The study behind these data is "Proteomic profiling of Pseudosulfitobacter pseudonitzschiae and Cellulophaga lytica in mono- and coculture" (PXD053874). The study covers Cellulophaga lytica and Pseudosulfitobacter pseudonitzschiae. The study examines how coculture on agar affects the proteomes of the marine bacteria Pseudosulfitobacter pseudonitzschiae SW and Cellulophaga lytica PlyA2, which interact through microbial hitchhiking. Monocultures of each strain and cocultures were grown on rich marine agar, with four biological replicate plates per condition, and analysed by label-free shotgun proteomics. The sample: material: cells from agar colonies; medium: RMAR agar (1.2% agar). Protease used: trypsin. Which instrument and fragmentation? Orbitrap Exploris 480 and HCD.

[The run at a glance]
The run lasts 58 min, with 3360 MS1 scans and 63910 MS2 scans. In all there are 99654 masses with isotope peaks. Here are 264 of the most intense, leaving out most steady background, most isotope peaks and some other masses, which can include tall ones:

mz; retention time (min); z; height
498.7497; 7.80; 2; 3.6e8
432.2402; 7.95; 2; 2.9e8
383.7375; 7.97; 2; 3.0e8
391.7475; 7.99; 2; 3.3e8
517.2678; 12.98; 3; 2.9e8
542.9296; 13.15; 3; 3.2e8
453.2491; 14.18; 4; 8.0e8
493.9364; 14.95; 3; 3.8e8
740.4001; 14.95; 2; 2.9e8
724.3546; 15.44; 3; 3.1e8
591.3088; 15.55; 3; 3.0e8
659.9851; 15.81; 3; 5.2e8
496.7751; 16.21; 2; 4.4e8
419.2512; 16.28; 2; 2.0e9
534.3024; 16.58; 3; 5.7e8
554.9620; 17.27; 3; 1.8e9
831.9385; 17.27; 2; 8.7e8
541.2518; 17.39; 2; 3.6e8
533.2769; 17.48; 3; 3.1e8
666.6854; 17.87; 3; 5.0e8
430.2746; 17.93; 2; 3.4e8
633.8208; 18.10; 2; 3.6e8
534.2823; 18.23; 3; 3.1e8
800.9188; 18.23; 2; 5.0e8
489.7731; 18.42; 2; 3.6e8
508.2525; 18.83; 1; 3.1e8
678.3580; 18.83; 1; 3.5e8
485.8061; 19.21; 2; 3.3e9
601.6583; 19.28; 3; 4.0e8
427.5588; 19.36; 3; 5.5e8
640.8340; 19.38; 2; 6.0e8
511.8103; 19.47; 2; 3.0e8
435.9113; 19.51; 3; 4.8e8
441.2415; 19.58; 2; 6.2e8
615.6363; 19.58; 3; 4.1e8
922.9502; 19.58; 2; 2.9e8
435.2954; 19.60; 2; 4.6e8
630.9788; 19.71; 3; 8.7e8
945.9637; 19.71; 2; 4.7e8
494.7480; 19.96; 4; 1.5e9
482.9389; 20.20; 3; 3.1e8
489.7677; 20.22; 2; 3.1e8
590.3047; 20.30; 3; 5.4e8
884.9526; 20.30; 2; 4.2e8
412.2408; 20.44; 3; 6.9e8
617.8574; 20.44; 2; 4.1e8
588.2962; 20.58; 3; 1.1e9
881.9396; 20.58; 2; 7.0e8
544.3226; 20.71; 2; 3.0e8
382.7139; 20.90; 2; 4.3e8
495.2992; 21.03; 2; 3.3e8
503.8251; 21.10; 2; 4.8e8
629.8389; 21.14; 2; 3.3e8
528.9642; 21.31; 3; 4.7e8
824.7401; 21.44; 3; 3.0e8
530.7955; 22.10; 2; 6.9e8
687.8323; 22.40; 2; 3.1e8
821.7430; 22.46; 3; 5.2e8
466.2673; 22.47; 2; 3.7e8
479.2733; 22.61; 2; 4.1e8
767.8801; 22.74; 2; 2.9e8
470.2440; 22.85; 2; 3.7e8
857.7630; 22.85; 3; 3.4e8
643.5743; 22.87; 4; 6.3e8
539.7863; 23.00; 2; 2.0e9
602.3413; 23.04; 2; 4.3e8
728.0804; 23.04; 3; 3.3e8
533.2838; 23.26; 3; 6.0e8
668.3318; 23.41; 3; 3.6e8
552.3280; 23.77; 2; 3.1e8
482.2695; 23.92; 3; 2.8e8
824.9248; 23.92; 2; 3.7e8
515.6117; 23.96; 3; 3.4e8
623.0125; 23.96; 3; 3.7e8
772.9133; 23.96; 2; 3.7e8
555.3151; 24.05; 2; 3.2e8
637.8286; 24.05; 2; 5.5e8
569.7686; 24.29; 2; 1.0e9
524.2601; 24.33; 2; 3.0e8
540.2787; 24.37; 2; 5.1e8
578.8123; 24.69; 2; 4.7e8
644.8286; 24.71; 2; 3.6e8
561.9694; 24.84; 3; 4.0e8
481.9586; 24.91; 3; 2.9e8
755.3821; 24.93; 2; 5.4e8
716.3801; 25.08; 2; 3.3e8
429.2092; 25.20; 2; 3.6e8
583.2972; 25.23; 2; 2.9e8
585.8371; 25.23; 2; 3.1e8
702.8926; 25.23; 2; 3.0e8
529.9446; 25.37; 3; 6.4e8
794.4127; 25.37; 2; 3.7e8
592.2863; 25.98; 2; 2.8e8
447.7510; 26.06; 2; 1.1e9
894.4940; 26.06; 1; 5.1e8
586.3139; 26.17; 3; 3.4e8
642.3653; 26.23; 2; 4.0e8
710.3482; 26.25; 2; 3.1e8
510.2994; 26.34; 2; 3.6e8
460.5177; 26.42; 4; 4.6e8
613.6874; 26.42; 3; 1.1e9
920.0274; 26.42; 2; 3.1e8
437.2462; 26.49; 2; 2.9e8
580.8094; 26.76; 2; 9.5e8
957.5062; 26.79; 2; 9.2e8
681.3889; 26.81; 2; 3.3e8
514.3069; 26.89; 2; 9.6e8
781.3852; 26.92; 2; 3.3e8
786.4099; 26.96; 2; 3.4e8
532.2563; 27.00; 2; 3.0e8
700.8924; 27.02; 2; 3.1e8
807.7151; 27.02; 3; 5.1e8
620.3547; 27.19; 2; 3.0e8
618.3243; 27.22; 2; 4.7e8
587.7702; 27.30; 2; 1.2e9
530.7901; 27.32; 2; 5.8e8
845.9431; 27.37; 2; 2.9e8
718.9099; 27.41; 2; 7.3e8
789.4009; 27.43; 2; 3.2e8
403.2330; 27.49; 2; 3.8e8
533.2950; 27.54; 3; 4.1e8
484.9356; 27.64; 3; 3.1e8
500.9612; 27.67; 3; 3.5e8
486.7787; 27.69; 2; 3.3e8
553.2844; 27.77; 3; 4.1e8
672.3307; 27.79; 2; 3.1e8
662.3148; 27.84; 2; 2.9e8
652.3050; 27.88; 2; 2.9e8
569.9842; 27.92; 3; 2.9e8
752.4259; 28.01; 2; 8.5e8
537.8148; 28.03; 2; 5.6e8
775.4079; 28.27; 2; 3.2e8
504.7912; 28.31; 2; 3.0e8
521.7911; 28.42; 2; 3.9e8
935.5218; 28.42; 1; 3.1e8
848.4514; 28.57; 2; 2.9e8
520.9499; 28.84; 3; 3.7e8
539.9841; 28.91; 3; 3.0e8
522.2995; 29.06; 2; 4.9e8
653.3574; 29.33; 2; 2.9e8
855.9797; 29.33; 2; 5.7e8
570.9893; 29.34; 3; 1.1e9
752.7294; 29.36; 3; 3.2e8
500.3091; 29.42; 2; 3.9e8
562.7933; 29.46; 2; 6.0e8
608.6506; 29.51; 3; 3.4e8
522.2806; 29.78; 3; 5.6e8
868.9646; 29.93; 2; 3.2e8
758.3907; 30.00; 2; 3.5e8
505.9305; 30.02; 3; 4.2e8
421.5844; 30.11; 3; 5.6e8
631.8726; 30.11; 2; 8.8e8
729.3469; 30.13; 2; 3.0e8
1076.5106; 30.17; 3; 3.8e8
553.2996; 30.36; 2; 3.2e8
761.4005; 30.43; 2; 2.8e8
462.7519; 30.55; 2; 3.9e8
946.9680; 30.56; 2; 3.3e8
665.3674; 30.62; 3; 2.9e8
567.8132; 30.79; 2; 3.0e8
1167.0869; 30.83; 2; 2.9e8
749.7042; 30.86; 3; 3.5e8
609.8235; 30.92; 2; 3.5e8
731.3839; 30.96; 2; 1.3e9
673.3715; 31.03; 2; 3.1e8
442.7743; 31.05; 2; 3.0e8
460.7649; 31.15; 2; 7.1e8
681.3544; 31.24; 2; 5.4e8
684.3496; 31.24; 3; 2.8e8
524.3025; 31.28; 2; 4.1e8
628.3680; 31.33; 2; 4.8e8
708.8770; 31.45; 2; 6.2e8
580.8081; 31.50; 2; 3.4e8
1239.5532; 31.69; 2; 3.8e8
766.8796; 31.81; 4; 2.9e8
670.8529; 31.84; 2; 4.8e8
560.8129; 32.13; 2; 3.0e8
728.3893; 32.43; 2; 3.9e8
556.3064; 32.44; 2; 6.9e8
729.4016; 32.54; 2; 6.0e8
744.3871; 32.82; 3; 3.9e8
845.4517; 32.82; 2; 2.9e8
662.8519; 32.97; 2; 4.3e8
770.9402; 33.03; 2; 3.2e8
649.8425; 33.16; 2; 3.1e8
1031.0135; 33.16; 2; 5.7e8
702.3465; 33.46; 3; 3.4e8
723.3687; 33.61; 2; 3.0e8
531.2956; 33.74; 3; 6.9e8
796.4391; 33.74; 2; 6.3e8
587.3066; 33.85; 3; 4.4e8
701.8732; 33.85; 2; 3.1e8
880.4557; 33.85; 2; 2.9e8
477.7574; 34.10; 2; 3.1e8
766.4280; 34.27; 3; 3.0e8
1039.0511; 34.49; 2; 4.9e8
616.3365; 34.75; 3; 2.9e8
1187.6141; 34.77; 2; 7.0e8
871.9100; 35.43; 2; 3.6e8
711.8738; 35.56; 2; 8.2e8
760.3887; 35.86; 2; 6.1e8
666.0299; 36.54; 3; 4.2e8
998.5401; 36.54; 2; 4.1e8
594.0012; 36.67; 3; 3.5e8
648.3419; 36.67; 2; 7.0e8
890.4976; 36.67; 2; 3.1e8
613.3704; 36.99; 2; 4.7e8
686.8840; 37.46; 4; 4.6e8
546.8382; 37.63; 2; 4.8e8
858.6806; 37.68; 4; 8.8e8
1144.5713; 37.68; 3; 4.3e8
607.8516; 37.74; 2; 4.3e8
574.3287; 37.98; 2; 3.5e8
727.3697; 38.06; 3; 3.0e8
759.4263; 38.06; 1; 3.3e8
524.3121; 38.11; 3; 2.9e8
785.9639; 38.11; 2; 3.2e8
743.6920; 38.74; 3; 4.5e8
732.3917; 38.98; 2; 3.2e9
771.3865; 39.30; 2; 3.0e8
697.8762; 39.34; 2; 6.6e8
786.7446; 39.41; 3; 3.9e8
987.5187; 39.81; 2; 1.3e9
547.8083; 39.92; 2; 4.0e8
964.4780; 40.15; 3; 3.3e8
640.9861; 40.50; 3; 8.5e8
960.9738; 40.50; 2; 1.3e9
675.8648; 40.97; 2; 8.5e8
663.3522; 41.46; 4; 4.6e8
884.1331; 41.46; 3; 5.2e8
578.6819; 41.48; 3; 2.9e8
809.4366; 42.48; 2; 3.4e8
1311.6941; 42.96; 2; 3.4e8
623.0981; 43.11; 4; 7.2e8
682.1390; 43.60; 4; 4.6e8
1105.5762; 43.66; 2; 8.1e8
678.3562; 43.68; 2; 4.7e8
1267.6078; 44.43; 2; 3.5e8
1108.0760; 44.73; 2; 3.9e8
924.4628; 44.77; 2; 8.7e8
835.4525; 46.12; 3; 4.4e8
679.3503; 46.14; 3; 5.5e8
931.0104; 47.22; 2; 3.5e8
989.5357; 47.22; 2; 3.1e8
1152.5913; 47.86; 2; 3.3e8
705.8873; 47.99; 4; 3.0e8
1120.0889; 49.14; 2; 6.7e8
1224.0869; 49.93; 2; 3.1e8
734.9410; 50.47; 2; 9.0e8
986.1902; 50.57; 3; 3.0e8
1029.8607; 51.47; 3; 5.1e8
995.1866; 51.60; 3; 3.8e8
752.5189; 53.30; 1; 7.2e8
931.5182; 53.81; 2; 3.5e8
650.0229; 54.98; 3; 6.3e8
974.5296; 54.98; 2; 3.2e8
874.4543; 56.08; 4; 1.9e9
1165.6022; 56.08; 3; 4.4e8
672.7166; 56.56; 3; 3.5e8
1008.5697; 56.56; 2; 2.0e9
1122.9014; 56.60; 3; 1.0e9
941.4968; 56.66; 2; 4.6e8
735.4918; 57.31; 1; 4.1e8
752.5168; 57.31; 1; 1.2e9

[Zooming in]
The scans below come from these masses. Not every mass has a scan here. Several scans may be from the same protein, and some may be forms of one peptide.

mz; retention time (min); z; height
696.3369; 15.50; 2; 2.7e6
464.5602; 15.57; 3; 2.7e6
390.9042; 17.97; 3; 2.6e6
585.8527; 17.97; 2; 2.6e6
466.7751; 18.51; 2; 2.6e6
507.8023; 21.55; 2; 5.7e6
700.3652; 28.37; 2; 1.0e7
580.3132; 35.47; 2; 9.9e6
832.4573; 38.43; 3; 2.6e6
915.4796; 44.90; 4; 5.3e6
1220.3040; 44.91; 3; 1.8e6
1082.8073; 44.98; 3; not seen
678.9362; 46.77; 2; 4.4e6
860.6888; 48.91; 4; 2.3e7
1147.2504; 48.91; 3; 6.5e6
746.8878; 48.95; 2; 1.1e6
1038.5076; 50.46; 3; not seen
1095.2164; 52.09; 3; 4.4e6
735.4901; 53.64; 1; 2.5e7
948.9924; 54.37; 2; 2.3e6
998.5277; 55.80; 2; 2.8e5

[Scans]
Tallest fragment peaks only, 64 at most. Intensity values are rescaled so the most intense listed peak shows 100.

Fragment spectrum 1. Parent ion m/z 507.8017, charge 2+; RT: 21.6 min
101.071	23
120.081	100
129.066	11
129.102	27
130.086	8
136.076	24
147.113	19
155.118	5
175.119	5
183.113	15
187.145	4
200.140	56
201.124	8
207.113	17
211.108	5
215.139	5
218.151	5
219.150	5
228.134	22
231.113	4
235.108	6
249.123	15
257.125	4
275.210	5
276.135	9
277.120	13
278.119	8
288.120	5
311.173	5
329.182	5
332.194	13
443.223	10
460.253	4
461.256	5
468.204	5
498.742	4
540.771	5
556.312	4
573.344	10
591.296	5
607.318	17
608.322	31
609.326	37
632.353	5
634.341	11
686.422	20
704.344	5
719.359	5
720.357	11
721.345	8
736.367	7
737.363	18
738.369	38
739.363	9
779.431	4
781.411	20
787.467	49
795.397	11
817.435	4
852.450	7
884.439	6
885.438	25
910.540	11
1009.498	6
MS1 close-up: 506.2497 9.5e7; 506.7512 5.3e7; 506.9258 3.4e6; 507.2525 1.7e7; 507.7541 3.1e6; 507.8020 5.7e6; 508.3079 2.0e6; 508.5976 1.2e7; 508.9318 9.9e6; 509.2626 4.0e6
Peptide candidates:
#1 NLTLQQVAK 99%
From: Helix-turn-helix domain protein (Celly_0860, F0RD05)
Interpreted peaks:
* 200.140 = a2
* 787.467 = y7
* 129.102 = y1-H2O
* 101.071 = imm Q
* 228.134 = b2
* 686.422 = y6
* 147.113 = y1
* 201.124 = y2-NH3
* 130.086 = y1-NH3
* 311.173 = b3-H2O
* 211.108 = b2-NH3
* 329.182 = b3
* 218.151 = y2
* 556.312 = y5-NH3
Probably mixed in: GAFEFQGQK [z=2] - b2 129.066, b3 276.135, y3 332.194, y4 460.253, y5 607.318, y6 736.367

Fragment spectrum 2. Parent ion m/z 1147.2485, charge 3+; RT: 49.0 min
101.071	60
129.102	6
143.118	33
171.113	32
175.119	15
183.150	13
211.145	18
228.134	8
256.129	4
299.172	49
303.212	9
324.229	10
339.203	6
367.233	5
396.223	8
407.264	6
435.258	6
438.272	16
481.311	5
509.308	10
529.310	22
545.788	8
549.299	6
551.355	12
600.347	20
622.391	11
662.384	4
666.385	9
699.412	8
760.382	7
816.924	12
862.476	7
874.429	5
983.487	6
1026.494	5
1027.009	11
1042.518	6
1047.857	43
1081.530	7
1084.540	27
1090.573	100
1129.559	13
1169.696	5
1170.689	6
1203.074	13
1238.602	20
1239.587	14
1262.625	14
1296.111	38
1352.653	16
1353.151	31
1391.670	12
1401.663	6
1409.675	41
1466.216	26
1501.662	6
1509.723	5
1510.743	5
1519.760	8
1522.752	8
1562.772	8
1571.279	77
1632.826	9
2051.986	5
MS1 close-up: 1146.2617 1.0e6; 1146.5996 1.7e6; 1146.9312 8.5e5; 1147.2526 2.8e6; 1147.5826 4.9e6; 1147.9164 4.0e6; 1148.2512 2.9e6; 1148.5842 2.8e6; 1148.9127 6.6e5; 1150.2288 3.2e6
Peptide candidates:
#1 AVQPLLNIDAFYEAFDIKEGDPMYVAPEKR 99%
From: Endothelin-converting enzyme 1 (Celly_1578, F0RA58)
Interpreted peaks:
* 1090.573 = y9
* 1571.279 = y27(2+)
* 101.071 = imm Q
* 299.172 = b3
* 1047.857 = y27(3+)
* 1409.675 = y24(2+)
* 1296.111 = y22(2+)
* 143.118 = a2
* 171.113 = b2
* 1353.151 = y23(2+) iso1
* 1466.216 = y25(2+)
* 529.310 = y4
* 1238.602 = y21(2+)
* 600.347 = y5
* 211.145 = internal PL
* 1352.653 = y23(2+)
* 438.272 = internal VQPL
* 175.119 = y1
* 1262.625 = y11
* 183.150 = internal PL-CO
* 1129.559 = y19(2+)
* 1203.074 = y20(2+)
* 1391.670 = y12
* 816.924 = y14(2+)
* 551.355 = internal PLLNI
* 622.391 = b6
* 324.229 = internal PLL
* 509.308 = b5
* 666.385 = internal PLLNID
* 1632.826 = y14
* 303.212 = y2
* 545.788 = y9(2+)
* 396.223 = b4
* 1562.772 = y27-NH3(2+)
* 699.412 = y6
* 1519.760 = y13
* 228.134 = internal VQ
* 1522.752 = y26(2+)
* 760.382 = y13(2+)
* 862.476 = y7
* 983.487 = y17(2+)
* 339.203 = internal QPL
* 481.311 = a5
* 874.429 = y15(2+)

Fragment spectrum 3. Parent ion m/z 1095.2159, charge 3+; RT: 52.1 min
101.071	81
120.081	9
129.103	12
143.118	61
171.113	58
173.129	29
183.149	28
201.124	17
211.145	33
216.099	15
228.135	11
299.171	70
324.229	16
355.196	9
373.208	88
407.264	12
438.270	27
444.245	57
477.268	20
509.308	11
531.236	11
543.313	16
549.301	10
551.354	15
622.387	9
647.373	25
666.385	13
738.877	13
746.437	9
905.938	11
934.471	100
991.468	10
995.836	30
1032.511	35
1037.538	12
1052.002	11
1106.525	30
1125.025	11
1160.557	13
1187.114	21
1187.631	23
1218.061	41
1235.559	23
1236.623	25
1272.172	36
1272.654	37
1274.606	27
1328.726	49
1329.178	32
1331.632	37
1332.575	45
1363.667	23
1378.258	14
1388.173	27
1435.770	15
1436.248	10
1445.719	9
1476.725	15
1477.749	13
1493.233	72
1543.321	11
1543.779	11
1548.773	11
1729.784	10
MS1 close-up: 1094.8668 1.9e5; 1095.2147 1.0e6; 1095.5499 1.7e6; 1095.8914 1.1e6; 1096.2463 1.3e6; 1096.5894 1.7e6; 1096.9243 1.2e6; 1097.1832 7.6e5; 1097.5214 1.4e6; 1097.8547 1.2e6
Against scan 2, the neutral mass is about 156.10 Da lighter. Recurring here: that scan's b2, b3, b5 and b6. Shifted by that mass: scan 2's y4 to 373.208 (y3 here), y5 to 444.245 (y4 here), y6 to 543.313 (y5 here), y9 to 934.471 (y8 here), y11 to 1106.525 (y10 here).
Peptide candidates:
#1 AVQPLLNIDAFYEAFDIKEGDPMYVAPEK 99%
From: Endothelin-converting enzyme 1 (Celly_1578, F0RA58)
Interpreted peaks:
* 934.471 = y8
* 373.208 = y3
* 101.071 = imm Q
* 1493.233 = y26(2+)
* 299.171 = b3
* 143.118 = a2
* 171.113 = b2
* 444.245 = y4
* 1218.061 = y21(2+)
* 1331.632 = y23(2+)
* 211.145 = internal PL
* 1106.525 = y10
* 183.149 = internal PL-CO
* 1274.606 = y22(2+)
* 1388.173 = y24(2+)
* 438.270 = internal VQPL
* 1363.667 = y12
* 1235.559 = y11
* 543.313 = y5
* 324.229 = internal PLL
* 551.354 = internal PLLNI
* 1476.725 = y13
* 1160.557 = y20(2+)
* 738.877 = y13(2+)
* 666.385 = internal PLLNID
* 129.103 = y1-H2O
* 1548.773 = y27-NH3(2+)
* 1125.025 = y19(2+)
* 228.135 = internal VQ
* 509.308 = b5
* 622.387 = b6
* 120.081 = imm F
* 355.196 = y3-H2O

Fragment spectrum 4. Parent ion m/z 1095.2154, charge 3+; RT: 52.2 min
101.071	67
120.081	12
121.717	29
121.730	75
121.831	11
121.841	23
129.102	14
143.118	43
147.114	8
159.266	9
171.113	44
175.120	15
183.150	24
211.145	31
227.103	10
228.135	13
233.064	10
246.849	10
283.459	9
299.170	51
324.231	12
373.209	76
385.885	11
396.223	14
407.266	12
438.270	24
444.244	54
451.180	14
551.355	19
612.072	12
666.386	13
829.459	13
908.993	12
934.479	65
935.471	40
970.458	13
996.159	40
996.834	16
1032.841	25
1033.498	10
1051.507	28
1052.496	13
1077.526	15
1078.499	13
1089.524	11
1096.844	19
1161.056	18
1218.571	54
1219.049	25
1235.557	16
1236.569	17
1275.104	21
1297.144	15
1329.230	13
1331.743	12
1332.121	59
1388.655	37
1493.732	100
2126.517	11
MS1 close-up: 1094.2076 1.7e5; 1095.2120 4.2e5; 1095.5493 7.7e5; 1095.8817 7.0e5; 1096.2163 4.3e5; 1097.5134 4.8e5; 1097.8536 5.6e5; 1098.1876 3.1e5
Same precursor as scan 3 and at about the same time. The peaks in common include that scan's b2, b3, y3, y4, y8 and y11.
Peptide candidates:
#1 AVQPLLNIDAFYEAFDIKEGDPMYVAPEK 90%
From: Endothelin-converting enzyme 1 (Celly_1578, F0RA58)
Interpreted peaks:
* 373.209 = y3
* 101.071 = imm Q
* 934.479 = y8
* 444.244 = y4
* 299.170 = b3
* 171.113 = b2
* 143.118 = a2
* 1051.507 = y18(2+)
* 438.270 = internal VQPL
* 551.355 = internal PLLNI
* 1236.569 = y11 iso1
* 1235.557 = y11
* 129.102 = y1-H2O
* 396.223 = b4
* 666.386 = internal PLLNID
* 120.081 = imm F
* 324.231 = internal PLL
* 1089.524 = parent-NH3(3+)
* 147.114 = y1

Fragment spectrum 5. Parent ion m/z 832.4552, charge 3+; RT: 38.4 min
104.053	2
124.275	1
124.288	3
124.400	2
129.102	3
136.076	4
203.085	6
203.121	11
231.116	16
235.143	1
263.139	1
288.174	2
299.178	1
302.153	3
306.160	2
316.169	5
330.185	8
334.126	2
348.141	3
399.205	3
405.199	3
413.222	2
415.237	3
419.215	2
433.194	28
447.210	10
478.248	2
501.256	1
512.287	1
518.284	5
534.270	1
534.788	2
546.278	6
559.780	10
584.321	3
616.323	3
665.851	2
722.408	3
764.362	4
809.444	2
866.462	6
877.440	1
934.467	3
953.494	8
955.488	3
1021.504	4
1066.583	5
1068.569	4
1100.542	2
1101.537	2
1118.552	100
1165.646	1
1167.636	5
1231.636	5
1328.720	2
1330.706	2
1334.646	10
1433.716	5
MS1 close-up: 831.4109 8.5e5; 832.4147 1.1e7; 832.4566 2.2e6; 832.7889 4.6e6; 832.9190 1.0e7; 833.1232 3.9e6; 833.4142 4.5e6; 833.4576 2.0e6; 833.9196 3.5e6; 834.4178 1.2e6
Peptide candidates:
#1 KPISTNANELVYVLSGSPTYTLK 90%
From: Helix-turn-helix domain protein (Celly_0860, F0RD05)
Interpreted peaks:
* 953.494 = y9
* 866.462 = y8
* 1066.583 = y10
* 1167.636 = b11
* 1068.569 = b10
* 136.076 = imm Y
* 955.488 = b9
* 584.321 = b11(2+)
* 722.408 = y6
* 129.102 = y1-H2O
* 534.788 = b10(2+)
* 1330.706 = b12
* 665.851 = b12(2+)
* 809.444 = y7
* 478.248 = b9(2+)
* 1328.720 = y12
* 1165.646 = y11

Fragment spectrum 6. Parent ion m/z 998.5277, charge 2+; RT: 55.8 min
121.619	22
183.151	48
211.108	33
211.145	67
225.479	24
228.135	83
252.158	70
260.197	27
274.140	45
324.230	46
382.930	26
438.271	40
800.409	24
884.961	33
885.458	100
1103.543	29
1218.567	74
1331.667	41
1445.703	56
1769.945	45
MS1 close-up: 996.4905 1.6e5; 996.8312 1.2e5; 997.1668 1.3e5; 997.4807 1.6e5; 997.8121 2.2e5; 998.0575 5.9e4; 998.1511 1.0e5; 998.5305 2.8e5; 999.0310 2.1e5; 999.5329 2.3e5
Peptide candidates:
#1 VQPLLNIDAFYEAFDIK 90%
From: Endothelin-converting enzyme 1 (Celly_1578, F0RA58)
Interpreted peaks:
* 228.135 = b2
* 1218.567 = y10
* 211.145 = internal PL
* 1445.703 = y12
* 183.151 = internal PL-CO
* 324.230 = internal PLL
* 1331.667 = y11
* 438.271 = b4
* 884.961 = y15(2+)
* 211.108 = b2-NH3
* 1103.543 = y9
* 260.197 = y2

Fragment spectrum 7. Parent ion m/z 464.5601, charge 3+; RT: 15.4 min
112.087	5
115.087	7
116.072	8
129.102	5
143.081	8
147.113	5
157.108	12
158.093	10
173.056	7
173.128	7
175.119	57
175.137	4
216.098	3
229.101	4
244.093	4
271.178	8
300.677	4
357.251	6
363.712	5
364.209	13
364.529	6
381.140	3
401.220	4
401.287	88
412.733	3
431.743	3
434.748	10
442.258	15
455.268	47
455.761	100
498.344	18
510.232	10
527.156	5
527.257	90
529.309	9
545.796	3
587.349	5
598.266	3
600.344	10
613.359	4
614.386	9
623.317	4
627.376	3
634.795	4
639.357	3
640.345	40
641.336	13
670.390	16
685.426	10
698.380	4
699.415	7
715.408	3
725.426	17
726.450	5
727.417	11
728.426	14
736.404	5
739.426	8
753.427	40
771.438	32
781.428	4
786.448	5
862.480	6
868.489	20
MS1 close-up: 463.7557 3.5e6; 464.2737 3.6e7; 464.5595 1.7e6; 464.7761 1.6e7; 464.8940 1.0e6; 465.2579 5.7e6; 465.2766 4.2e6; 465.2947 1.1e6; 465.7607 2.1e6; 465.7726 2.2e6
Compared with scan 2, this peptide measures about 2048.07 Da lighter. Shared peaks include scan 2's y1, y4, y5, y6 and y7.
Peptide candidates:
#1 EGDPMYVAPEKR 90%
From: Endothelin-converting enzyme 1 (Celly_1578, F0RA58)
Interpreted peaks:
* 175.119 = y1
* 157.108 = y1-H2O
* 600.344 = y5
* 158.093 = y1-NH3
* 529.309 = y4
* 699.415 = y6
* 862.480 = y7
* 112.087 = imm R-NH3
* 300.677 = y5(2+)
* 381.140 = b4-H2O
* 431.743 = y7(2+)
Probably mixed in: RTGPDLLR [z=2] - y3 401.287, b5 527.257, b6 640.345, y6 670.390, b7 753.427, y7 771.438

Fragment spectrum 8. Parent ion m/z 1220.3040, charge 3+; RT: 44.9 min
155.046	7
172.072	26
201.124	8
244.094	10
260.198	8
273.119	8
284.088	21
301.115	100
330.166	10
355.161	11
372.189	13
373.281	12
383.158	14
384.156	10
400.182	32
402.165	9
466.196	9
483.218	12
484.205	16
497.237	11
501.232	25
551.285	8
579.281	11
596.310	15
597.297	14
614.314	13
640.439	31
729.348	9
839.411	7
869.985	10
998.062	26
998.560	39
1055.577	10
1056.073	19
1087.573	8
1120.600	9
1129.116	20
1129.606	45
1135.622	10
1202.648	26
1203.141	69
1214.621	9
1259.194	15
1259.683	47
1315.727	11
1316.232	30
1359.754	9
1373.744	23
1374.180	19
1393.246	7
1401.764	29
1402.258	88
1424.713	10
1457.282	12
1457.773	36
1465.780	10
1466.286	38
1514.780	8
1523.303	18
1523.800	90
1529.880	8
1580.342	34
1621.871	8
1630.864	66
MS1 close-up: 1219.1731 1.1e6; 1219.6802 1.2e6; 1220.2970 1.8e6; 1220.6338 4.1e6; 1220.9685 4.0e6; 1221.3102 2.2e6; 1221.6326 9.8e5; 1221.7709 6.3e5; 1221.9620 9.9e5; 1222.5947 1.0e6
Peptide candidates:
#1 GNEVTLDQGDLLFFDGTVAHGISNKFNEPAVLLK 99%
From: Helix-turn-helix domain protein (Celly_0860, F0RD05)
Interpreted peaks:
* 301.115 = b3
* 1402.258 = y26(2+) iso1
* 1203.141 = y22(2+) iso1
* 998.560 = y19(2+) iso1
* 1457.773 = y27-NH3(2+) iso1
* 400.182 = b4
* 640.439 = y6
* 1316.232 = y24(2+) iso1
* 1401.764 = y26(2+)
* 172.072 = b2
* 998.062 = y19(2+)
* 1202.648 = y22(2+)
* 501.232 = b5
* 284.088 = b3-NH3
* 1129.116 = y21(2+)
* 1056.073 = y20(2+) iso1
* 1523.303 = y28(2+)
* 484.205 = b5-NH3
* 596.310 = b6-H2O
* 1259.194 = y23(2+)
* 597.297 = b6-NH3
* 383.158 = b4-NH3
* 614.314 = b6
* 372.189 = a4
* 373.281 = y3
* 1457.282 = y27-NH3(2+)
* 483.218 = b5-H2O
* 1315.727 = y24(2+)
* 1465.780 = y27(2+)
* 1055.577 = y20(2+)
* 330.166 = internal EVT
* 244.094 = internal NE
* 1359.754 = y12
* 1120.600 = y21-NH3(2+)
* 729.348 = b7
* 1214.621 = parent-NH3(3+)
* 201.124 = internal VT
* 1529.880 = y14
* 260.198 = y2
* 1621.871 = y30-NH3(2+)
* 1514.780 = y28-NH3(2+)
* 273.119 = a3
* 1393.246 = y26-NH3(2+)
* 155.046 = b2-NH3

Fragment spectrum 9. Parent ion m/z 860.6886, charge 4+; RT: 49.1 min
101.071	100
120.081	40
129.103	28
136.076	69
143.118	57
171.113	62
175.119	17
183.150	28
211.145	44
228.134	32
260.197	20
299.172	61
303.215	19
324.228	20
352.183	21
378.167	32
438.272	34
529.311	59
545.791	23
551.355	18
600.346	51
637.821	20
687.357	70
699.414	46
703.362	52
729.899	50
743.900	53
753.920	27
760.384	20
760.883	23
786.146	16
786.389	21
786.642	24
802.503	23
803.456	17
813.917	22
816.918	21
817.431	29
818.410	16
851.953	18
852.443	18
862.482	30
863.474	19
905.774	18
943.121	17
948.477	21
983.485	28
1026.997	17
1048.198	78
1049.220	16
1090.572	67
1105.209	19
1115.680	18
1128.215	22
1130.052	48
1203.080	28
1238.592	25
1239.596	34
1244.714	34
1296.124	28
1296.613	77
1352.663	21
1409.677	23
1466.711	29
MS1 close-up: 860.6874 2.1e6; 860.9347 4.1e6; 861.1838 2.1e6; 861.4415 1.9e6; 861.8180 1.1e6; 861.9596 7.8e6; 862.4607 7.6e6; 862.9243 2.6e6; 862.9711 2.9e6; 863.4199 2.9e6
The same neutral mass as scan 2, in a different charge state and at about the same time. Recurring here: scan 2's y13(2+), y14(2+), y17(2+), y20(2+), y21(2+), y22(2+), y23(2+) and y24(2+).
Peptide candidates:
#1 AVQPLLNIDAFYEAFDIKEGDPMYVAPEKR 99%
From: Endothelin-converting enzyme 1 (Celly_1578, F0RA58)
Interpreted peaks:
* 101.071 = imm Q
* 136.076 = imm Y
* 1090.572 = y9
* 171.113 = b2
* 299.172 = b3
* 529.311 = y4
* 143.118 = a2
* 600.346 = y5
* 699.414 = y6
* 120.081 = imm F
* 438.272 = internal VQPL
* 862.482 = y7
* 983.485 = y17(2+)
* 1203.080 = y20(2+)
* 1296.124 = y22(2+)
* 1238.592 = y21(2+)
* 1409.677 = y24(2+)
* 760.883 = y13(2+) iso1
* 545.791 = y9(2+)
* 816.918 = y14(2+)
* 1352.663 = y23(2+)
* 324.228 = internal PLL
* 760.384 = y13(2+)
* 303.215 = y2
* 551.355 = internal PLLNI
* 175.119 = y1
* 786.146 = y27(4+)

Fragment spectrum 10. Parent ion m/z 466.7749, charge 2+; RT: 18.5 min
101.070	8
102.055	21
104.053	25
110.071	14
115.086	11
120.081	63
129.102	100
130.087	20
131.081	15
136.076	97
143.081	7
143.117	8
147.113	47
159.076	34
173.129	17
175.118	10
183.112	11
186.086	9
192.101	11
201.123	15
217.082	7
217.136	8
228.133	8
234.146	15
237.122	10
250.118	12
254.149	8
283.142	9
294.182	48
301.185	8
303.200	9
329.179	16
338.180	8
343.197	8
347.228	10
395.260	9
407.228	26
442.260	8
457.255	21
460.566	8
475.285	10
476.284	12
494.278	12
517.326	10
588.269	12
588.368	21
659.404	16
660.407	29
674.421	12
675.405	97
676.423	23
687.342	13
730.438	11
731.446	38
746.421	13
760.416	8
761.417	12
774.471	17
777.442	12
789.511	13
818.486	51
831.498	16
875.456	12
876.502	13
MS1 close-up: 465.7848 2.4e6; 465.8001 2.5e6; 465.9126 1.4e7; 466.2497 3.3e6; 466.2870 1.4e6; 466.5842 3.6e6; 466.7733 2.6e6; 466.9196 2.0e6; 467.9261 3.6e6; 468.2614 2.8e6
Peptide candidates:
#1 TGVSAGLISK 99%
From: Helix-turn-helix domain protein (Celly_0860, F0RD05)
Interpreted peaks:
* 129.102 = y1-H2O
* 675.405 = y7
* 147.113 = y1
* 159.076 = b2
* 588.368 = y6
* 130.087 = y1-NH3
* 774.471 = y8
* 831.498 = y9
* 329.179 = internal SAGL
* 131.081 = a2
* 234.146 = y2
* 517.326 = y5
* 347.228 = y3
Probably mixed in: ISAAITAVGK [z=2] - b2 201.123, y3 303.200, b4 343.197, y5 475.285, y7 659.404

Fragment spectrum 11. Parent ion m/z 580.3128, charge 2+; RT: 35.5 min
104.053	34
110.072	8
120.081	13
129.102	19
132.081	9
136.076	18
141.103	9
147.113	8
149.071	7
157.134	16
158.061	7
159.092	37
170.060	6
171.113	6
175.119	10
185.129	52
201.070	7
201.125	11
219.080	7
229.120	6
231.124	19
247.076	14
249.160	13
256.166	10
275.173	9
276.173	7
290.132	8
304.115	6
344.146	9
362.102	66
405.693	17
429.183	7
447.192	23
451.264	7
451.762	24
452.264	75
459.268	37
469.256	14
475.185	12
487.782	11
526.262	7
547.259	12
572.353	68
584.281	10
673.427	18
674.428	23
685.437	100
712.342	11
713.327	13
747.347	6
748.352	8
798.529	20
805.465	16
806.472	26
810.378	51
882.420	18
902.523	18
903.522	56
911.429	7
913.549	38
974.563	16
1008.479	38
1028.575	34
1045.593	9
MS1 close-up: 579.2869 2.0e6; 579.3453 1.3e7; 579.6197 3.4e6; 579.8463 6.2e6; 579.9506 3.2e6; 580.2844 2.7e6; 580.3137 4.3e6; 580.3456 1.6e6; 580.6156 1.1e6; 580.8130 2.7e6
Peptide candidates:
#1 MDDILINIGR 99%
From: Helix-turn-helix domain protein (Celly_0860, F0RD05)
Interpreted peaks:
* 685.437 = y6
* 572.353 = y5
* 362.102 = b3
* 913.549 = y8
* 459.268 = y4
* 104.053 = imm M
* 1028.575 = y9
* 447.192 = a4
* 798.529 = y7
* 247.076 = b2
* 475.185 = b4
* 175.119 = y1
* 344.146 = internal DDI
* 219.080 = a2
Probably mixed in: WMFKHPTPEDFFR [z=3] - y3 469.256, y4 584.281, y5 713.327, y6 810.378, y7 911.429, y8 1008.479

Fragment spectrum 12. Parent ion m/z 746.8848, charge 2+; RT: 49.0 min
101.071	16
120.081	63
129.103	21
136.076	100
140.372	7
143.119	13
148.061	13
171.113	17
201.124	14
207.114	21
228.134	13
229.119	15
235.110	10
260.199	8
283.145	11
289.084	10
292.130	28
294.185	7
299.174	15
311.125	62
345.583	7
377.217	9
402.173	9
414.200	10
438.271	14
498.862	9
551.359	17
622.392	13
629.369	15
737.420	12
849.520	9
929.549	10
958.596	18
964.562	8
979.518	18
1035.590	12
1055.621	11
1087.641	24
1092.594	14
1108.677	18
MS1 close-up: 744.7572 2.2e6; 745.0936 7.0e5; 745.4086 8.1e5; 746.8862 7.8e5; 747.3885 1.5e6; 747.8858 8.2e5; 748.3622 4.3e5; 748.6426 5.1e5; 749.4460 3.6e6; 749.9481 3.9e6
Relative to scan 3, this peptide measures about 1790.87 Da lighter. Recurring here: that scan's b2, b3 and b6.
Peptide candidates:
#1 AVQPLLNIDAFYE 90%
From: Endothelin-converting enzyme 1 (Celly_1578, F0RA58)
Interpreted peaks:
* 136.076 = imm Y
* 120.081 = imm F
* 311.125 = y2
* 171.113 = b2
* 551.359 = internal PLLNI
* 101.071 = imm Q
* 229.119 = internal ID
* 299.174 = b3
* 201.124 = internal ID-CO
* 438.271 = internal VQPL
* 148.061 = y1
* 622.392 = b6
* 228.134 = internal VQ
* 143.119 = a2
* 1035.590 = b10
* 414.200 = internal NIDA
* 849.520 = b8
* 964.562 = b9

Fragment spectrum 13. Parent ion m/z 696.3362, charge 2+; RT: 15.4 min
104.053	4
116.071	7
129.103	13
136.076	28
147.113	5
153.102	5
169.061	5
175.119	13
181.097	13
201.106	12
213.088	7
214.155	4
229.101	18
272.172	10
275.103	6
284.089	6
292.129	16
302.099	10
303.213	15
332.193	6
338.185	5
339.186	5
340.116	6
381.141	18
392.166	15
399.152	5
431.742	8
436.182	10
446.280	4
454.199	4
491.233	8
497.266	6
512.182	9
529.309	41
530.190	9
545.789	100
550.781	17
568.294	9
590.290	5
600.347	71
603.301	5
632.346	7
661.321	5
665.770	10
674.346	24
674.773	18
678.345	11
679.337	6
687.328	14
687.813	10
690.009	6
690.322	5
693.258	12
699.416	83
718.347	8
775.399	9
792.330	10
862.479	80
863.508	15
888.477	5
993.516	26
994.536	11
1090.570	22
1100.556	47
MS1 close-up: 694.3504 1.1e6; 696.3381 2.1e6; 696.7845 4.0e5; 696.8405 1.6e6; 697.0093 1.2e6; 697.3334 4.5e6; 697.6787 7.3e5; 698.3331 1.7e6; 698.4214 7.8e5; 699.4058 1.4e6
Same neutral mass as scan 7, at another charge and at about the same time. The peaks in common include scan 7's y1, y4, y5, y6, y7 and y7(2+).
Peptide candidates:
#1 EGDPMYVAPEKR 99%
From: Endothelin-converting enzyme 1 (Celly_1578, F0RA58)
Interpreted peaks:
* 545.789 = y9(2+)
* 699.416 = y6
* 862.479 = y7
* 600.347 = y5
* 529.309 = y4
* 136.076 = imm Y
* 993.516 = y8
* 1090.570 = y9
* 229.101 = internal PM
* 381.141 = b4-H2O
* 392.166 = internal PMY
* 303.213 = y2
* 687.328 = parent-H2O(2+)
* 175.119 = y1
* 693.258 = b6
* 201.106 = internal PM-CO
* 792.330 = b7
* 302.099 = b3
* 687.813 = parent-NH3(2+)
* 512.182 = b5-H2O
* 530.190 = b5
* 491.233 = internal PMYV
* 431.742 = y7(2+)
* 213.088 = internal DP
* 284.089 = b3-H2O
* 497.266 = y8(2+)
* 399.152 = b4
* 603.301 = y10(2+)
* 169.061 = b2-H2O
* 104.053 = imm M

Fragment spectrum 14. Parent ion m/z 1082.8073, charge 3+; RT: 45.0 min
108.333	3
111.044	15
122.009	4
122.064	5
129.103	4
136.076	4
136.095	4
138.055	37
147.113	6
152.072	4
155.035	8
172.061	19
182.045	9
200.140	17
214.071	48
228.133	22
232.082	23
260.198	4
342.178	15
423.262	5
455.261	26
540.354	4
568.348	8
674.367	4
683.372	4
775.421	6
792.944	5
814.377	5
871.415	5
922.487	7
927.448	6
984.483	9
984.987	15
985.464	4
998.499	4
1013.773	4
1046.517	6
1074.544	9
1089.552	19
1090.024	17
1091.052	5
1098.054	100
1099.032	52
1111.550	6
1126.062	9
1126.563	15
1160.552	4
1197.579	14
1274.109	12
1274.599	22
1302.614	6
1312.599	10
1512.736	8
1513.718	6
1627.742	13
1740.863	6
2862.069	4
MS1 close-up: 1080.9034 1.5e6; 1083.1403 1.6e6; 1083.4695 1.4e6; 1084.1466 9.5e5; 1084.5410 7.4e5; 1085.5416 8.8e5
Peptide candidates: no confident match

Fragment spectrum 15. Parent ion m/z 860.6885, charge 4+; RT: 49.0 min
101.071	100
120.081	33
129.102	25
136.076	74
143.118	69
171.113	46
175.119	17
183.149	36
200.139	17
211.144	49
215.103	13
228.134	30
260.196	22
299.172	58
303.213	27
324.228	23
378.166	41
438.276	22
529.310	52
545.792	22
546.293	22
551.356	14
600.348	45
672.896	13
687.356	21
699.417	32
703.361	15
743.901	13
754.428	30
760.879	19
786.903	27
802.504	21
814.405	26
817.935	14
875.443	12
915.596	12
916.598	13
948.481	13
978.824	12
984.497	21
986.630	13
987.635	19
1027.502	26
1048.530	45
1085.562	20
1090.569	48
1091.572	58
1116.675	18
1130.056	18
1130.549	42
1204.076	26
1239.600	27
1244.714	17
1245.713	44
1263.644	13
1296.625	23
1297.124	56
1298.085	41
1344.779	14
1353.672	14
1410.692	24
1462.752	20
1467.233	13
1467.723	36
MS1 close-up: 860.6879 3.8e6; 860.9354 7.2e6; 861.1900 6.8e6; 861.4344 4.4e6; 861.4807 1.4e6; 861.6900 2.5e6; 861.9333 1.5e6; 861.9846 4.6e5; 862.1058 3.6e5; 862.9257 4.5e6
The same precursor as scan 9 and at about the same time. The peaks in common include that scan's b3, y1, y2, y4, y5, y6, y9 and y9(2+).
Peptide candidates:
#1 AVQPLLNIDAFYEAFDIKEGDPMYVAPEKR 90%
From: Endothelin-converting enzyme 1 (Celly_1578, F0RA58)
Interpreted peaks:
* 101.071 = imm Q
* 136.076 = imm Y
* 143.118 = a2
* 1091.572 = y9 iso1
* 299.172 = b3
* 529.310 = y4
* 1090.569 = y9
* 171.113 = b2
* 600.348 = y5
* 120.081 = imm F
* 699.417 = y6
* 303.213 = y2
* 324.228 = internal PLL
* 546.293 = y9(2+) iso1
* 545.792 = y9(2+)
* 175.119 = y1
* 551.356 = internal PLLNI
Probably mixed in: DVYVEEAISVLKDLK [z=2] - b2 215.103, y2 260.196, b3 378.166, y7 802.504, y9 986.630, y11 1244.714

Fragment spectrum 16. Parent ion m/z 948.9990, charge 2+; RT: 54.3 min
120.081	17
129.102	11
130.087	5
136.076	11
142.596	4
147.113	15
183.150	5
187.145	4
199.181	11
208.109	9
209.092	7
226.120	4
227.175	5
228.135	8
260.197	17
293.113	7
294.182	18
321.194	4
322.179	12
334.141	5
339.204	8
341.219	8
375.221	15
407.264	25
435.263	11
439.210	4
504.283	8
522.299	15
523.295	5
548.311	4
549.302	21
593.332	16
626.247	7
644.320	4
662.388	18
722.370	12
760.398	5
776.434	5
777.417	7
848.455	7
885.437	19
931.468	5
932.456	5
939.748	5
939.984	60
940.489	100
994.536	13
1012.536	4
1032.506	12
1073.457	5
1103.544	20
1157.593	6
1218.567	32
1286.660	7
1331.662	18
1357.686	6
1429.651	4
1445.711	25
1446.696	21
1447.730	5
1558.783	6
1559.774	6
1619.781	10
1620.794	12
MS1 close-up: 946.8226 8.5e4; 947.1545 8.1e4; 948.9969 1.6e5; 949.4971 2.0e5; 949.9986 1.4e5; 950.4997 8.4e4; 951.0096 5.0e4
Against scan 6, the neutral mass is about 99.06 Da lighter. Recurring here: that scan's y2, y9, y10, y11 and y12. Shifted by that mass: that scan's b4 to 339.204 (b3 here).
Peptide candidates:
#1 QPLLNIDAFYEAFDIK 90%
From: Endothelin-converting enzyme 1 (Celly_1578, F0RA58)
Interpreted peaks:
* 940.489 = parent-NH3(2+)
* 939.984 = parent-H2O(2+)
* 1218.567 = y10
* 1445.711 = y12
* 549.302 = b5-NH3
* 1103.544 = y9
* 885.437 = y7
* 662.388 = b6-NH3
* 1331.662 = y11
* 120.081 = imm F
* 260.197 = y2
* 593.332 = y5
* 522.299 = y4
* 147.113 = y1
* 375.221 = y3
* 994.536 = b9-H2O
* 1032.506 = y8
* 1620.794 = b14-H2O iso1
* 722.370 = y6
* 322.179 = b3-NH3
* 129.102 = y1-H2O
* 199.181 = internal LL-CO
* 435.263 = b4-NH3
* 136.076 = imm Y
* 1619.781 = b14-H2O
* 208.109 = b2-H2O
* 339.204 = b3
* 504.283 = y4-H2O
* 228.135 = internal LN
* 341.219 = internal LLN
* 1286.660 = b11-H2O
* 777.417 = b7-NH3
* 209.092 = b2-NH3
* 848.455 = b8-NH3
* 293.113 = internal YE
* 1559.774 = y13 iso1
* 1558.783 = y13
* 1357.686 = b12-H2O
* 1157.593 = b10-H2O
* 227.175 = internal LL
* 130.087 = y1-NH3
* 776.434 = b7-H2O
* 334.141 = internal DAF
* 1012.536 = b9
* 226.120 = b2
* 548.311 = b5-H2O
* 321.194 = b3-H2O

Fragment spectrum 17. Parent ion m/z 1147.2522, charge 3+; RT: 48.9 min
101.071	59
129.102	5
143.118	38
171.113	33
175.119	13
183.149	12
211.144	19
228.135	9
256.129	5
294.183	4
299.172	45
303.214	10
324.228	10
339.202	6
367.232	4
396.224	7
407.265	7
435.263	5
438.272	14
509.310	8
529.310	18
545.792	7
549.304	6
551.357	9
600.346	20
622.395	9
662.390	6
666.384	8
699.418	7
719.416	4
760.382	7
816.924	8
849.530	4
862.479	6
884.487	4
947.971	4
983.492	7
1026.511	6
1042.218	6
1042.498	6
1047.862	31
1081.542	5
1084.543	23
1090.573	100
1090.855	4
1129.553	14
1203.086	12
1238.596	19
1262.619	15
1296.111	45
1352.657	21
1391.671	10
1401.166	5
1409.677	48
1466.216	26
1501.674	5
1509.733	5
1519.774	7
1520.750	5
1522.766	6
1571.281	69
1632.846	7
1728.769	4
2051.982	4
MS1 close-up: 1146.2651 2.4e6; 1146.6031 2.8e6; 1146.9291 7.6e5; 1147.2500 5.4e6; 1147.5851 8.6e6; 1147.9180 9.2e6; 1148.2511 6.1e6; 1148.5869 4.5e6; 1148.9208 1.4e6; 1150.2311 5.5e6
Same neutral mass as scan 9, at another charge and at about the same time. Recurring here: scan 9's y13(2+), y14(2+), y17(2+), y20(2+), y21(2+), y22(2+), y23(2+) and y24(2+).
Peptide candidates:
#1 AVQPLLNIDAFYEAFDIKEGDPMYVAPEKR 99%
From: Endothelin-converting enzyme 1 (Celly_1578, F0RA58)
Interpreted peaks:
* 1090.573 = y9
* 1571.281 = y27(2+)
* 101.071 = imm Q
* 1409.677 = y24(2+)
* 1296.111 = y22(2+)
* 299.172 = b3
* 143.118 = a2
* 171.113 = b2
* 1047.862 = y27(3+)
* 1466.216 = y25(2+)
* 1352.657 = y23(2+)
* 600.346 = y5
* 1238.596 = y21(2+)
* 211.144 = internal PL
* 529.310 = y4
* 1262.619 = y11
* 438.272 = internal VQPL
* 1129.553 = y19(2+)
* 175.119 = y1
* 183.149 = internal PL-CO
* 1203.086 = y20(2+)
* 1391.671 = y12
* 324.228 = internal PLL
* 303.214 = y2
* 622.395 = b6
* 551.357 = internal PLLNI
* 228.135 = internal VQ
* 816.924 = y14(2+)
* 666.384 = internal PLLNID
* 509.310 = b5
* 699.418 = y6
* 760.382 = y13(2+)
* 1632.846 = y14
* 396.224 = b4
* 983.492 = y17(2+)
* 1519.774 = y13
* 545.792 = y9(2+)
* 339.202 = internal QPL
* 862.479 = y7
* 1522.766 = y26(2+)
* 1401.166 = y24-NH3(2+)
* 947.971 = y16(2+)
* 849.530 = b8
* 719.416 = b7-NH3

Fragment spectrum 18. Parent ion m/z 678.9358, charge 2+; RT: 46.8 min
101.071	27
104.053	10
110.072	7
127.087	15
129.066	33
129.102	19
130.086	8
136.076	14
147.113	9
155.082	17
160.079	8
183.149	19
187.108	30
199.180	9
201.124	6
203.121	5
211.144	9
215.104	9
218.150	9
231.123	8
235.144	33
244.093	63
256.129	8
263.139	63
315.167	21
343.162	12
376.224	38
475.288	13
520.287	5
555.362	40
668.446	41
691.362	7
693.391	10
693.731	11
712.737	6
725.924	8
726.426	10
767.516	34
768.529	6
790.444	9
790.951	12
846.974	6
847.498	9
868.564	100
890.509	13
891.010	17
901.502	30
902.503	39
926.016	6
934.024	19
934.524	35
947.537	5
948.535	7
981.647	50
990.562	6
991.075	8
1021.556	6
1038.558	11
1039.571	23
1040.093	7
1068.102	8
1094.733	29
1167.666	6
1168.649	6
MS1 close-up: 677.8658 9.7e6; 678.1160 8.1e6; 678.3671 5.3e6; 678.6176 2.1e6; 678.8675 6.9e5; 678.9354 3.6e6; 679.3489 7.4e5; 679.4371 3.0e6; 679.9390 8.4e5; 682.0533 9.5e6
Peptide candidates:
#1 VYLITVLPLAVR 99%
From: Helix-turn-helix domain protein (Celly_0860, F0RD05)
Interpreted peaks:
* 868.564 = y8
* 263.139 = b2
* 981.647 = y9
* 668.446 = y6
* 555.362 = y5
* 376.224 = b3
* 767.516 = y7
* 235.144 = a2
* 1094.733 = y10
* 136.076 = imm Y

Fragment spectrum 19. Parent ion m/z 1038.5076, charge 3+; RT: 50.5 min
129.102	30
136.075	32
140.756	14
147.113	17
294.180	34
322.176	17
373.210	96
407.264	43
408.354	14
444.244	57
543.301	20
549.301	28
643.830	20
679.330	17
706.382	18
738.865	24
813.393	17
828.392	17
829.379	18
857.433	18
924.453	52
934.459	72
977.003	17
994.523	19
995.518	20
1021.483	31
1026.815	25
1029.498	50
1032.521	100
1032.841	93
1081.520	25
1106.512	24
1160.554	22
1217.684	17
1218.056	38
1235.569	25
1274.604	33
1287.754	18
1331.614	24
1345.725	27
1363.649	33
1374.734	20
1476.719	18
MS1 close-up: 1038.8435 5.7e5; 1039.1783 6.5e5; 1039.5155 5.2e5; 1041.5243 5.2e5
Against scan 4, this peptide measures about 170.12 Da lighter. The peaks in common include scan 4's y1, y3, y4, y8 and y11.
Peptide candidates:
#1 QPLLNIDAFYEAFDIKEGDPMYVAPEK 90%
From: Endothelin-converting enzyme 1 (Celly_1578, F0RA58)
Interpreted peaks:
* 1032.521 = parent-H2O(3+)
* 373.210 = y3
* 1032.841 = parent-NH3(3+)
* 934.459 = y8
* 444.244 = y4
* 1218.056 = y21(2+)
* 1363.649 = y12
* 1274.604 = y22(2+)
* 136.075 = imm Y
* 129.102 = y1-H2O
* 549.301 = b5-NH3
* 1081.520 = b19-H2O(2+)
* 1235.569 = y11
* 1106.512 = y10
* 1331.614 = y23(2+)
* 738.865 = y13(2+)
* 1160.554 = y20(2+)
* 995.518 = b9-NH3
* 994.523 = b9-H2O
* 1476.719 = y13
* 706.382 = y6
* 147.113 = y1
* 322.176 = b3-NH3

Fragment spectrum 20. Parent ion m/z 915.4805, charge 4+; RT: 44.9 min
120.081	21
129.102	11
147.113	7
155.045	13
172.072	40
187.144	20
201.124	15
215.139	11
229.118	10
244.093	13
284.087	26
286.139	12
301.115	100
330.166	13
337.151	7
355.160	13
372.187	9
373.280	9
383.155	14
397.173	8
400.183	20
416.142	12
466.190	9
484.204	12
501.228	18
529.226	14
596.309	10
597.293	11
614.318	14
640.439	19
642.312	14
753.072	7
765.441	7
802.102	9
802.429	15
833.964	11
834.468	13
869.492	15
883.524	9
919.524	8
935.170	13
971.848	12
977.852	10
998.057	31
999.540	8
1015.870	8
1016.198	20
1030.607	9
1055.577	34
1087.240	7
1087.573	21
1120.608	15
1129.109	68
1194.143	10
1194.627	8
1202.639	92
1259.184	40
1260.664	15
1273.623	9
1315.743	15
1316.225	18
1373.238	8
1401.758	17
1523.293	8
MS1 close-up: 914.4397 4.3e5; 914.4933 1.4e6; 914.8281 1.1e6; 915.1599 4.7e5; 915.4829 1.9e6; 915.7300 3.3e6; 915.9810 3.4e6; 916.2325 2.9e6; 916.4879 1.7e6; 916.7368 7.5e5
The same neutral mass as scan 8, in a different charge state and at about the same time. Recurring here: scan 8's y19(2+), y20(2+), y21(2+), y22(2+), y23(2+), y24(2+), y26(2+) and y28(2+).
Peptide candidates:
#1 GNEVTLDQGDLLFFDGTVAHGISNKFNEPAVLLK 99%
From: Helix-turn-helix domain protein (Celly_0860, F0RD05)
Interpreted peaks:
* 301.115 = b3
* 1202.639 = y22(2+)
* 1129.109 = y21(2+)
* 172.072 = b2
* 1259.184 = y23(2+)
* 1055.577 = y20(2+)
* 998.057 = y19(2+)
* 284.087 = b3-NH3
* 1087.573 = y30(3+) iso1
* 120.081 = imm F
* 187.144 = y3(2+)
* 1016.198 = y28(3+) iso1
* 400.183 = b4
* 640.439 = y6
* 501.228 = b5
* 1401.758 = y26(2+)
* 869.492 = y16(2+)
* 1120.608 = y21-NH3(2+)
* 1315.743 = y24(2+)
* 201.124 = internal VT
* 802.429 = y22(3+) iso1
* 383.155 = b4-NH3
* 614.318 = b6
* 244.093 = internal NE
* 834.468 = y15(2+) iso1
* 155.045 = b2-NH3
* 330.166 = internal EVT
* 416.142 = internal DQGD
* 286.139 = internal GDL
* 484.204 = b5-NH3
* 215.139 = internal TL
* 833.964 = y15(2+)
* 597.293 = b6-NH3
* 129.102 = y1-H2O
* 596.309 = b6-H2O
* 1194.143 = y22-NH3(2+)
* 229.118 = internal EV
* 883.524 = y8
* 373.280 = y3
* 372.187 = a4
* 802.102 = y22(3+)
* 1030.607 = y9
* 1523.293 = y28(2+)
* 1373.238 = y25(2+)
* 1015.870 = y28(3+)
* 147.113 = y1
* 1087.240 = y30(3+)
* 753.072 = y21(3+)
* 765.441 = y14(2+)

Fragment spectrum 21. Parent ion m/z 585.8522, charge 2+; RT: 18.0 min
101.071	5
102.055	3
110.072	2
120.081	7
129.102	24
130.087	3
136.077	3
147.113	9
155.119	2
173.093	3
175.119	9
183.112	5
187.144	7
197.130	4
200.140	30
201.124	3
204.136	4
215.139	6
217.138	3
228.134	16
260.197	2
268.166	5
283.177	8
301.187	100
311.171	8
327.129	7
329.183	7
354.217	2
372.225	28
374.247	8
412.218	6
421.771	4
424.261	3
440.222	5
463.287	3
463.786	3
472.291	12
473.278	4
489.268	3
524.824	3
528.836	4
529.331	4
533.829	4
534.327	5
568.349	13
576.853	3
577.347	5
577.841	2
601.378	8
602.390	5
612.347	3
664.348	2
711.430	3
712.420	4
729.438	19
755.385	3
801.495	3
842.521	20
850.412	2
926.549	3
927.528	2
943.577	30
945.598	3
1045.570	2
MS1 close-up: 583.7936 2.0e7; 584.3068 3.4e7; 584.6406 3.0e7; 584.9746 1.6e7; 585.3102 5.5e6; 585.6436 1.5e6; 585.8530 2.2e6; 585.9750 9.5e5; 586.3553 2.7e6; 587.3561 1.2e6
Compared with scan 1, this peptide measures about 156.10 Da heavier. Shared peaks include scan 1's b2 and b3. Shifted by that mass: that scan's y2 to 374.247 (y3 here), y6 to 842.521 (y7 here), y7 to 943.577 (y8 here).
Peptide candidates:
#1 NLTLQQVAKR 99%
From: Helix-turn-helix domain protein (Celly_0860, F0RD05)
Interpreted peaks:
* 301.187 = y5(2+)
* 943.577 = y8
* 200.140 = a2
* 842.521 = y7
* 729.438 = y6
* 228.134 = b2
* 472.291 = y8(2+)
* 175.119 = y1
* 311.171 = b3-H2O
* 374.247 = y3
* 601.378 = y5
* 329.183 = b3
* 187.144 = internal LT-CO
* 215.139 = internal LT
* 101.071 = imm Q
* 577.347 = parent-NH3(2+)
* 528.836 = y9(2+)
* 712.420 = y6-NH3
* 421.771 = y7(2+)
* 197.130 = internal LT-H2O
* 576.853 = parent-H2O(2+)
* 926.549 = y8-NH3
* 424.261 = b4-H2O
* 463.786 = y8-H2O(2+) iso1
* 463.287 = y8-H2O(2+)

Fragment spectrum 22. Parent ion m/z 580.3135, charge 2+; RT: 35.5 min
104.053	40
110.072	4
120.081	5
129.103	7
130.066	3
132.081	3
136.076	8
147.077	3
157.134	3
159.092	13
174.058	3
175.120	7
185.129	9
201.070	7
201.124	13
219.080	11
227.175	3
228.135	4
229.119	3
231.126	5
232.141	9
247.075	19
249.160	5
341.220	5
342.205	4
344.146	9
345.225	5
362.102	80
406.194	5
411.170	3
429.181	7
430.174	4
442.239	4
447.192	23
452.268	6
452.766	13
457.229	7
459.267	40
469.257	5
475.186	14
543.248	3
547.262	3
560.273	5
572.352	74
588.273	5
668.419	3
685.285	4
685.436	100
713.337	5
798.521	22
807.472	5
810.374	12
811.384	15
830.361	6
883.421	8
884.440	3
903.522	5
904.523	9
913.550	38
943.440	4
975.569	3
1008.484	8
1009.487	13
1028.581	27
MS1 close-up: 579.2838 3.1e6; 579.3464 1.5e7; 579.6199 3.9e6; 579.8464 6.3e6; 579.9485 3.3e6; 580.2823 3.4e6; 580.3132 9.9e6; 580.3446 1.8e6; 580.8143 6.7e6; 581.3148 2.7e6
Same precursor as scan 11 and at about the same time. The peaks in common include scan 11's b4, y1, y4, y5, y6, y7, y8 and y9.
Peptide candidates:
#1 MDDILINIGR 99%
From: Helix-turn-helix domain protein (Celly_0860, F0RD05)
Interpreted peaks:
* 685.436 = y6
* 362.102 = b3
* 572.352 = y5
* 459.267 = y4
* 104.053 = imm M
* 913.550 = y8
* 1028.581 = y9
* 447.192 = a4
* 798.521 = y7
* 247.075 = b2
* 475.186 = b4
* 201.124 = internal DI-CO
* 219.080 = a2
* 232.141 = y2
* 344.146 = internal DDI
* 175.120 = y1
* 457.229 = internal DDIL
* 345.225 = y3
* 341.220 = internal LIN
* 588.273 = b5
* 560.273 = a5
* 342.205 = internal DIL
* 228.135 = internal IN
* 442.239 = y4-NH3
* 227.175 = internal IL
* 229.119 = internal DI

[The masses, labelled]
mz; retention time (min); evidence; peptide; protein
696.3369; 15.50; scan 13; EGDPMYVAPEKR; Endothelin-converting enzyme 1 (F0RA58)
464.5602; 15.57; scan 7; EGDPMYVAPEKR; Endothelin-converting enzyme 1 (F0RA58)
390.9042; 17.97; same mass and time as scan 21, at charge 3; NLTLQQVAKR; Helix-turn-helix domain protein (F0RD05)
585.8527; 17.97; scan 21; NLTLQQVAKR; Helix-turn-helix domain protein (F0RD05)
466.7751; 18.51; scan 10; TGVSAGLISK; Helix-turn-helix domain protein (F0RD05)
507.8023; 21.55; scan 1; NLTLQQVAK; Helix-turn-helix domain protein (F0RD05)
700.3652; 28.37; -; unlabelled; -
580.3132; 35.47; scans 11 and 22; MDDILINIGR; Helix-turn-helix domain protein (F0RD05)
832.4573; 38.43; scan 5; KPISTNANELVYVLSGSPTYTLK; Helix-turn-helix domain protein (F0RD05)
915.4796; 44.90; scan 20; GNEVTLDQGDLLFFDGTVAHGISNKFNEPAVLLK; Helix-turn-helix domain protein (F0RD05)
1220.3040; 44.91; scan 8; GNEVTLDQGDLLFFDGTVAHGISNKFNEPAVLLK; Helix-turn-helix domain protein (F0RD05)
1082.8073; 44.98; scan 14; unlabelled; -
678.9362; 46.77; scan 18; VYLITVLPLAVR; Helix-turn-helix domain protein (F0RD05)
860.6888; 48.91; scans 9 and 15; AVQPLLNIDAFYEAFDIKEGDPMYVAPEKR; Endothelin-converting enzyme 1 (F0RA58)
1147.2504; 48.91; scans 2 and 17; AVQPLLNIDAFYEAFDIKEGDPMYVAPEKR; Endothelin-converting enzyme 1 (F0RA58)
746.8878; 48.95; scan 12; AVQPLLNIDAFYE; Endothelin-converting enzyme 1 (F0RA58)
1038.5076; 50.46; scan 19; QPLLNIDAFYEAFDIKEGDPMYVAPEK; Endothelin-converting enzyme 1 (F0RA58)
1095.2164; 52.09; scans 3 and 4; AVQPLLNIDAFYEAFDIKEGDPMYVAPEK; Endothelin-converting enzyme 1 (F0RA58)
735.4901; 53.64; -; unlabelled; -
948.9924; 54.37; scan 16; QPLLNIDAFYEAFDIK; Endothelin-converting enzyme 1 (F0RA58)
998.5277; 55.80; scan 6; VQPLLNIDAFYEAFDIK; Endothelin-converting enzyme 1 (F0RA58)

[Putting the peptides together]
- Scans 1, 5, 8, 10, 11, 18, 20, 21 and 22: 7 peptides of Helix-turn-helix domain protein (Celly_0860, F0RD05). These scans cover residues 1-10, 20-39 and 112-180 of its 185 residues.
- Scans 2, 3, 4, 6, 7, 9, 12, 13, 15, 16, 17 and 19: 7 peptides of Endothelin-converting enzyme 1 (Celly_1578, F0RA58). These scans cover residues 661-690 of its 694 residues.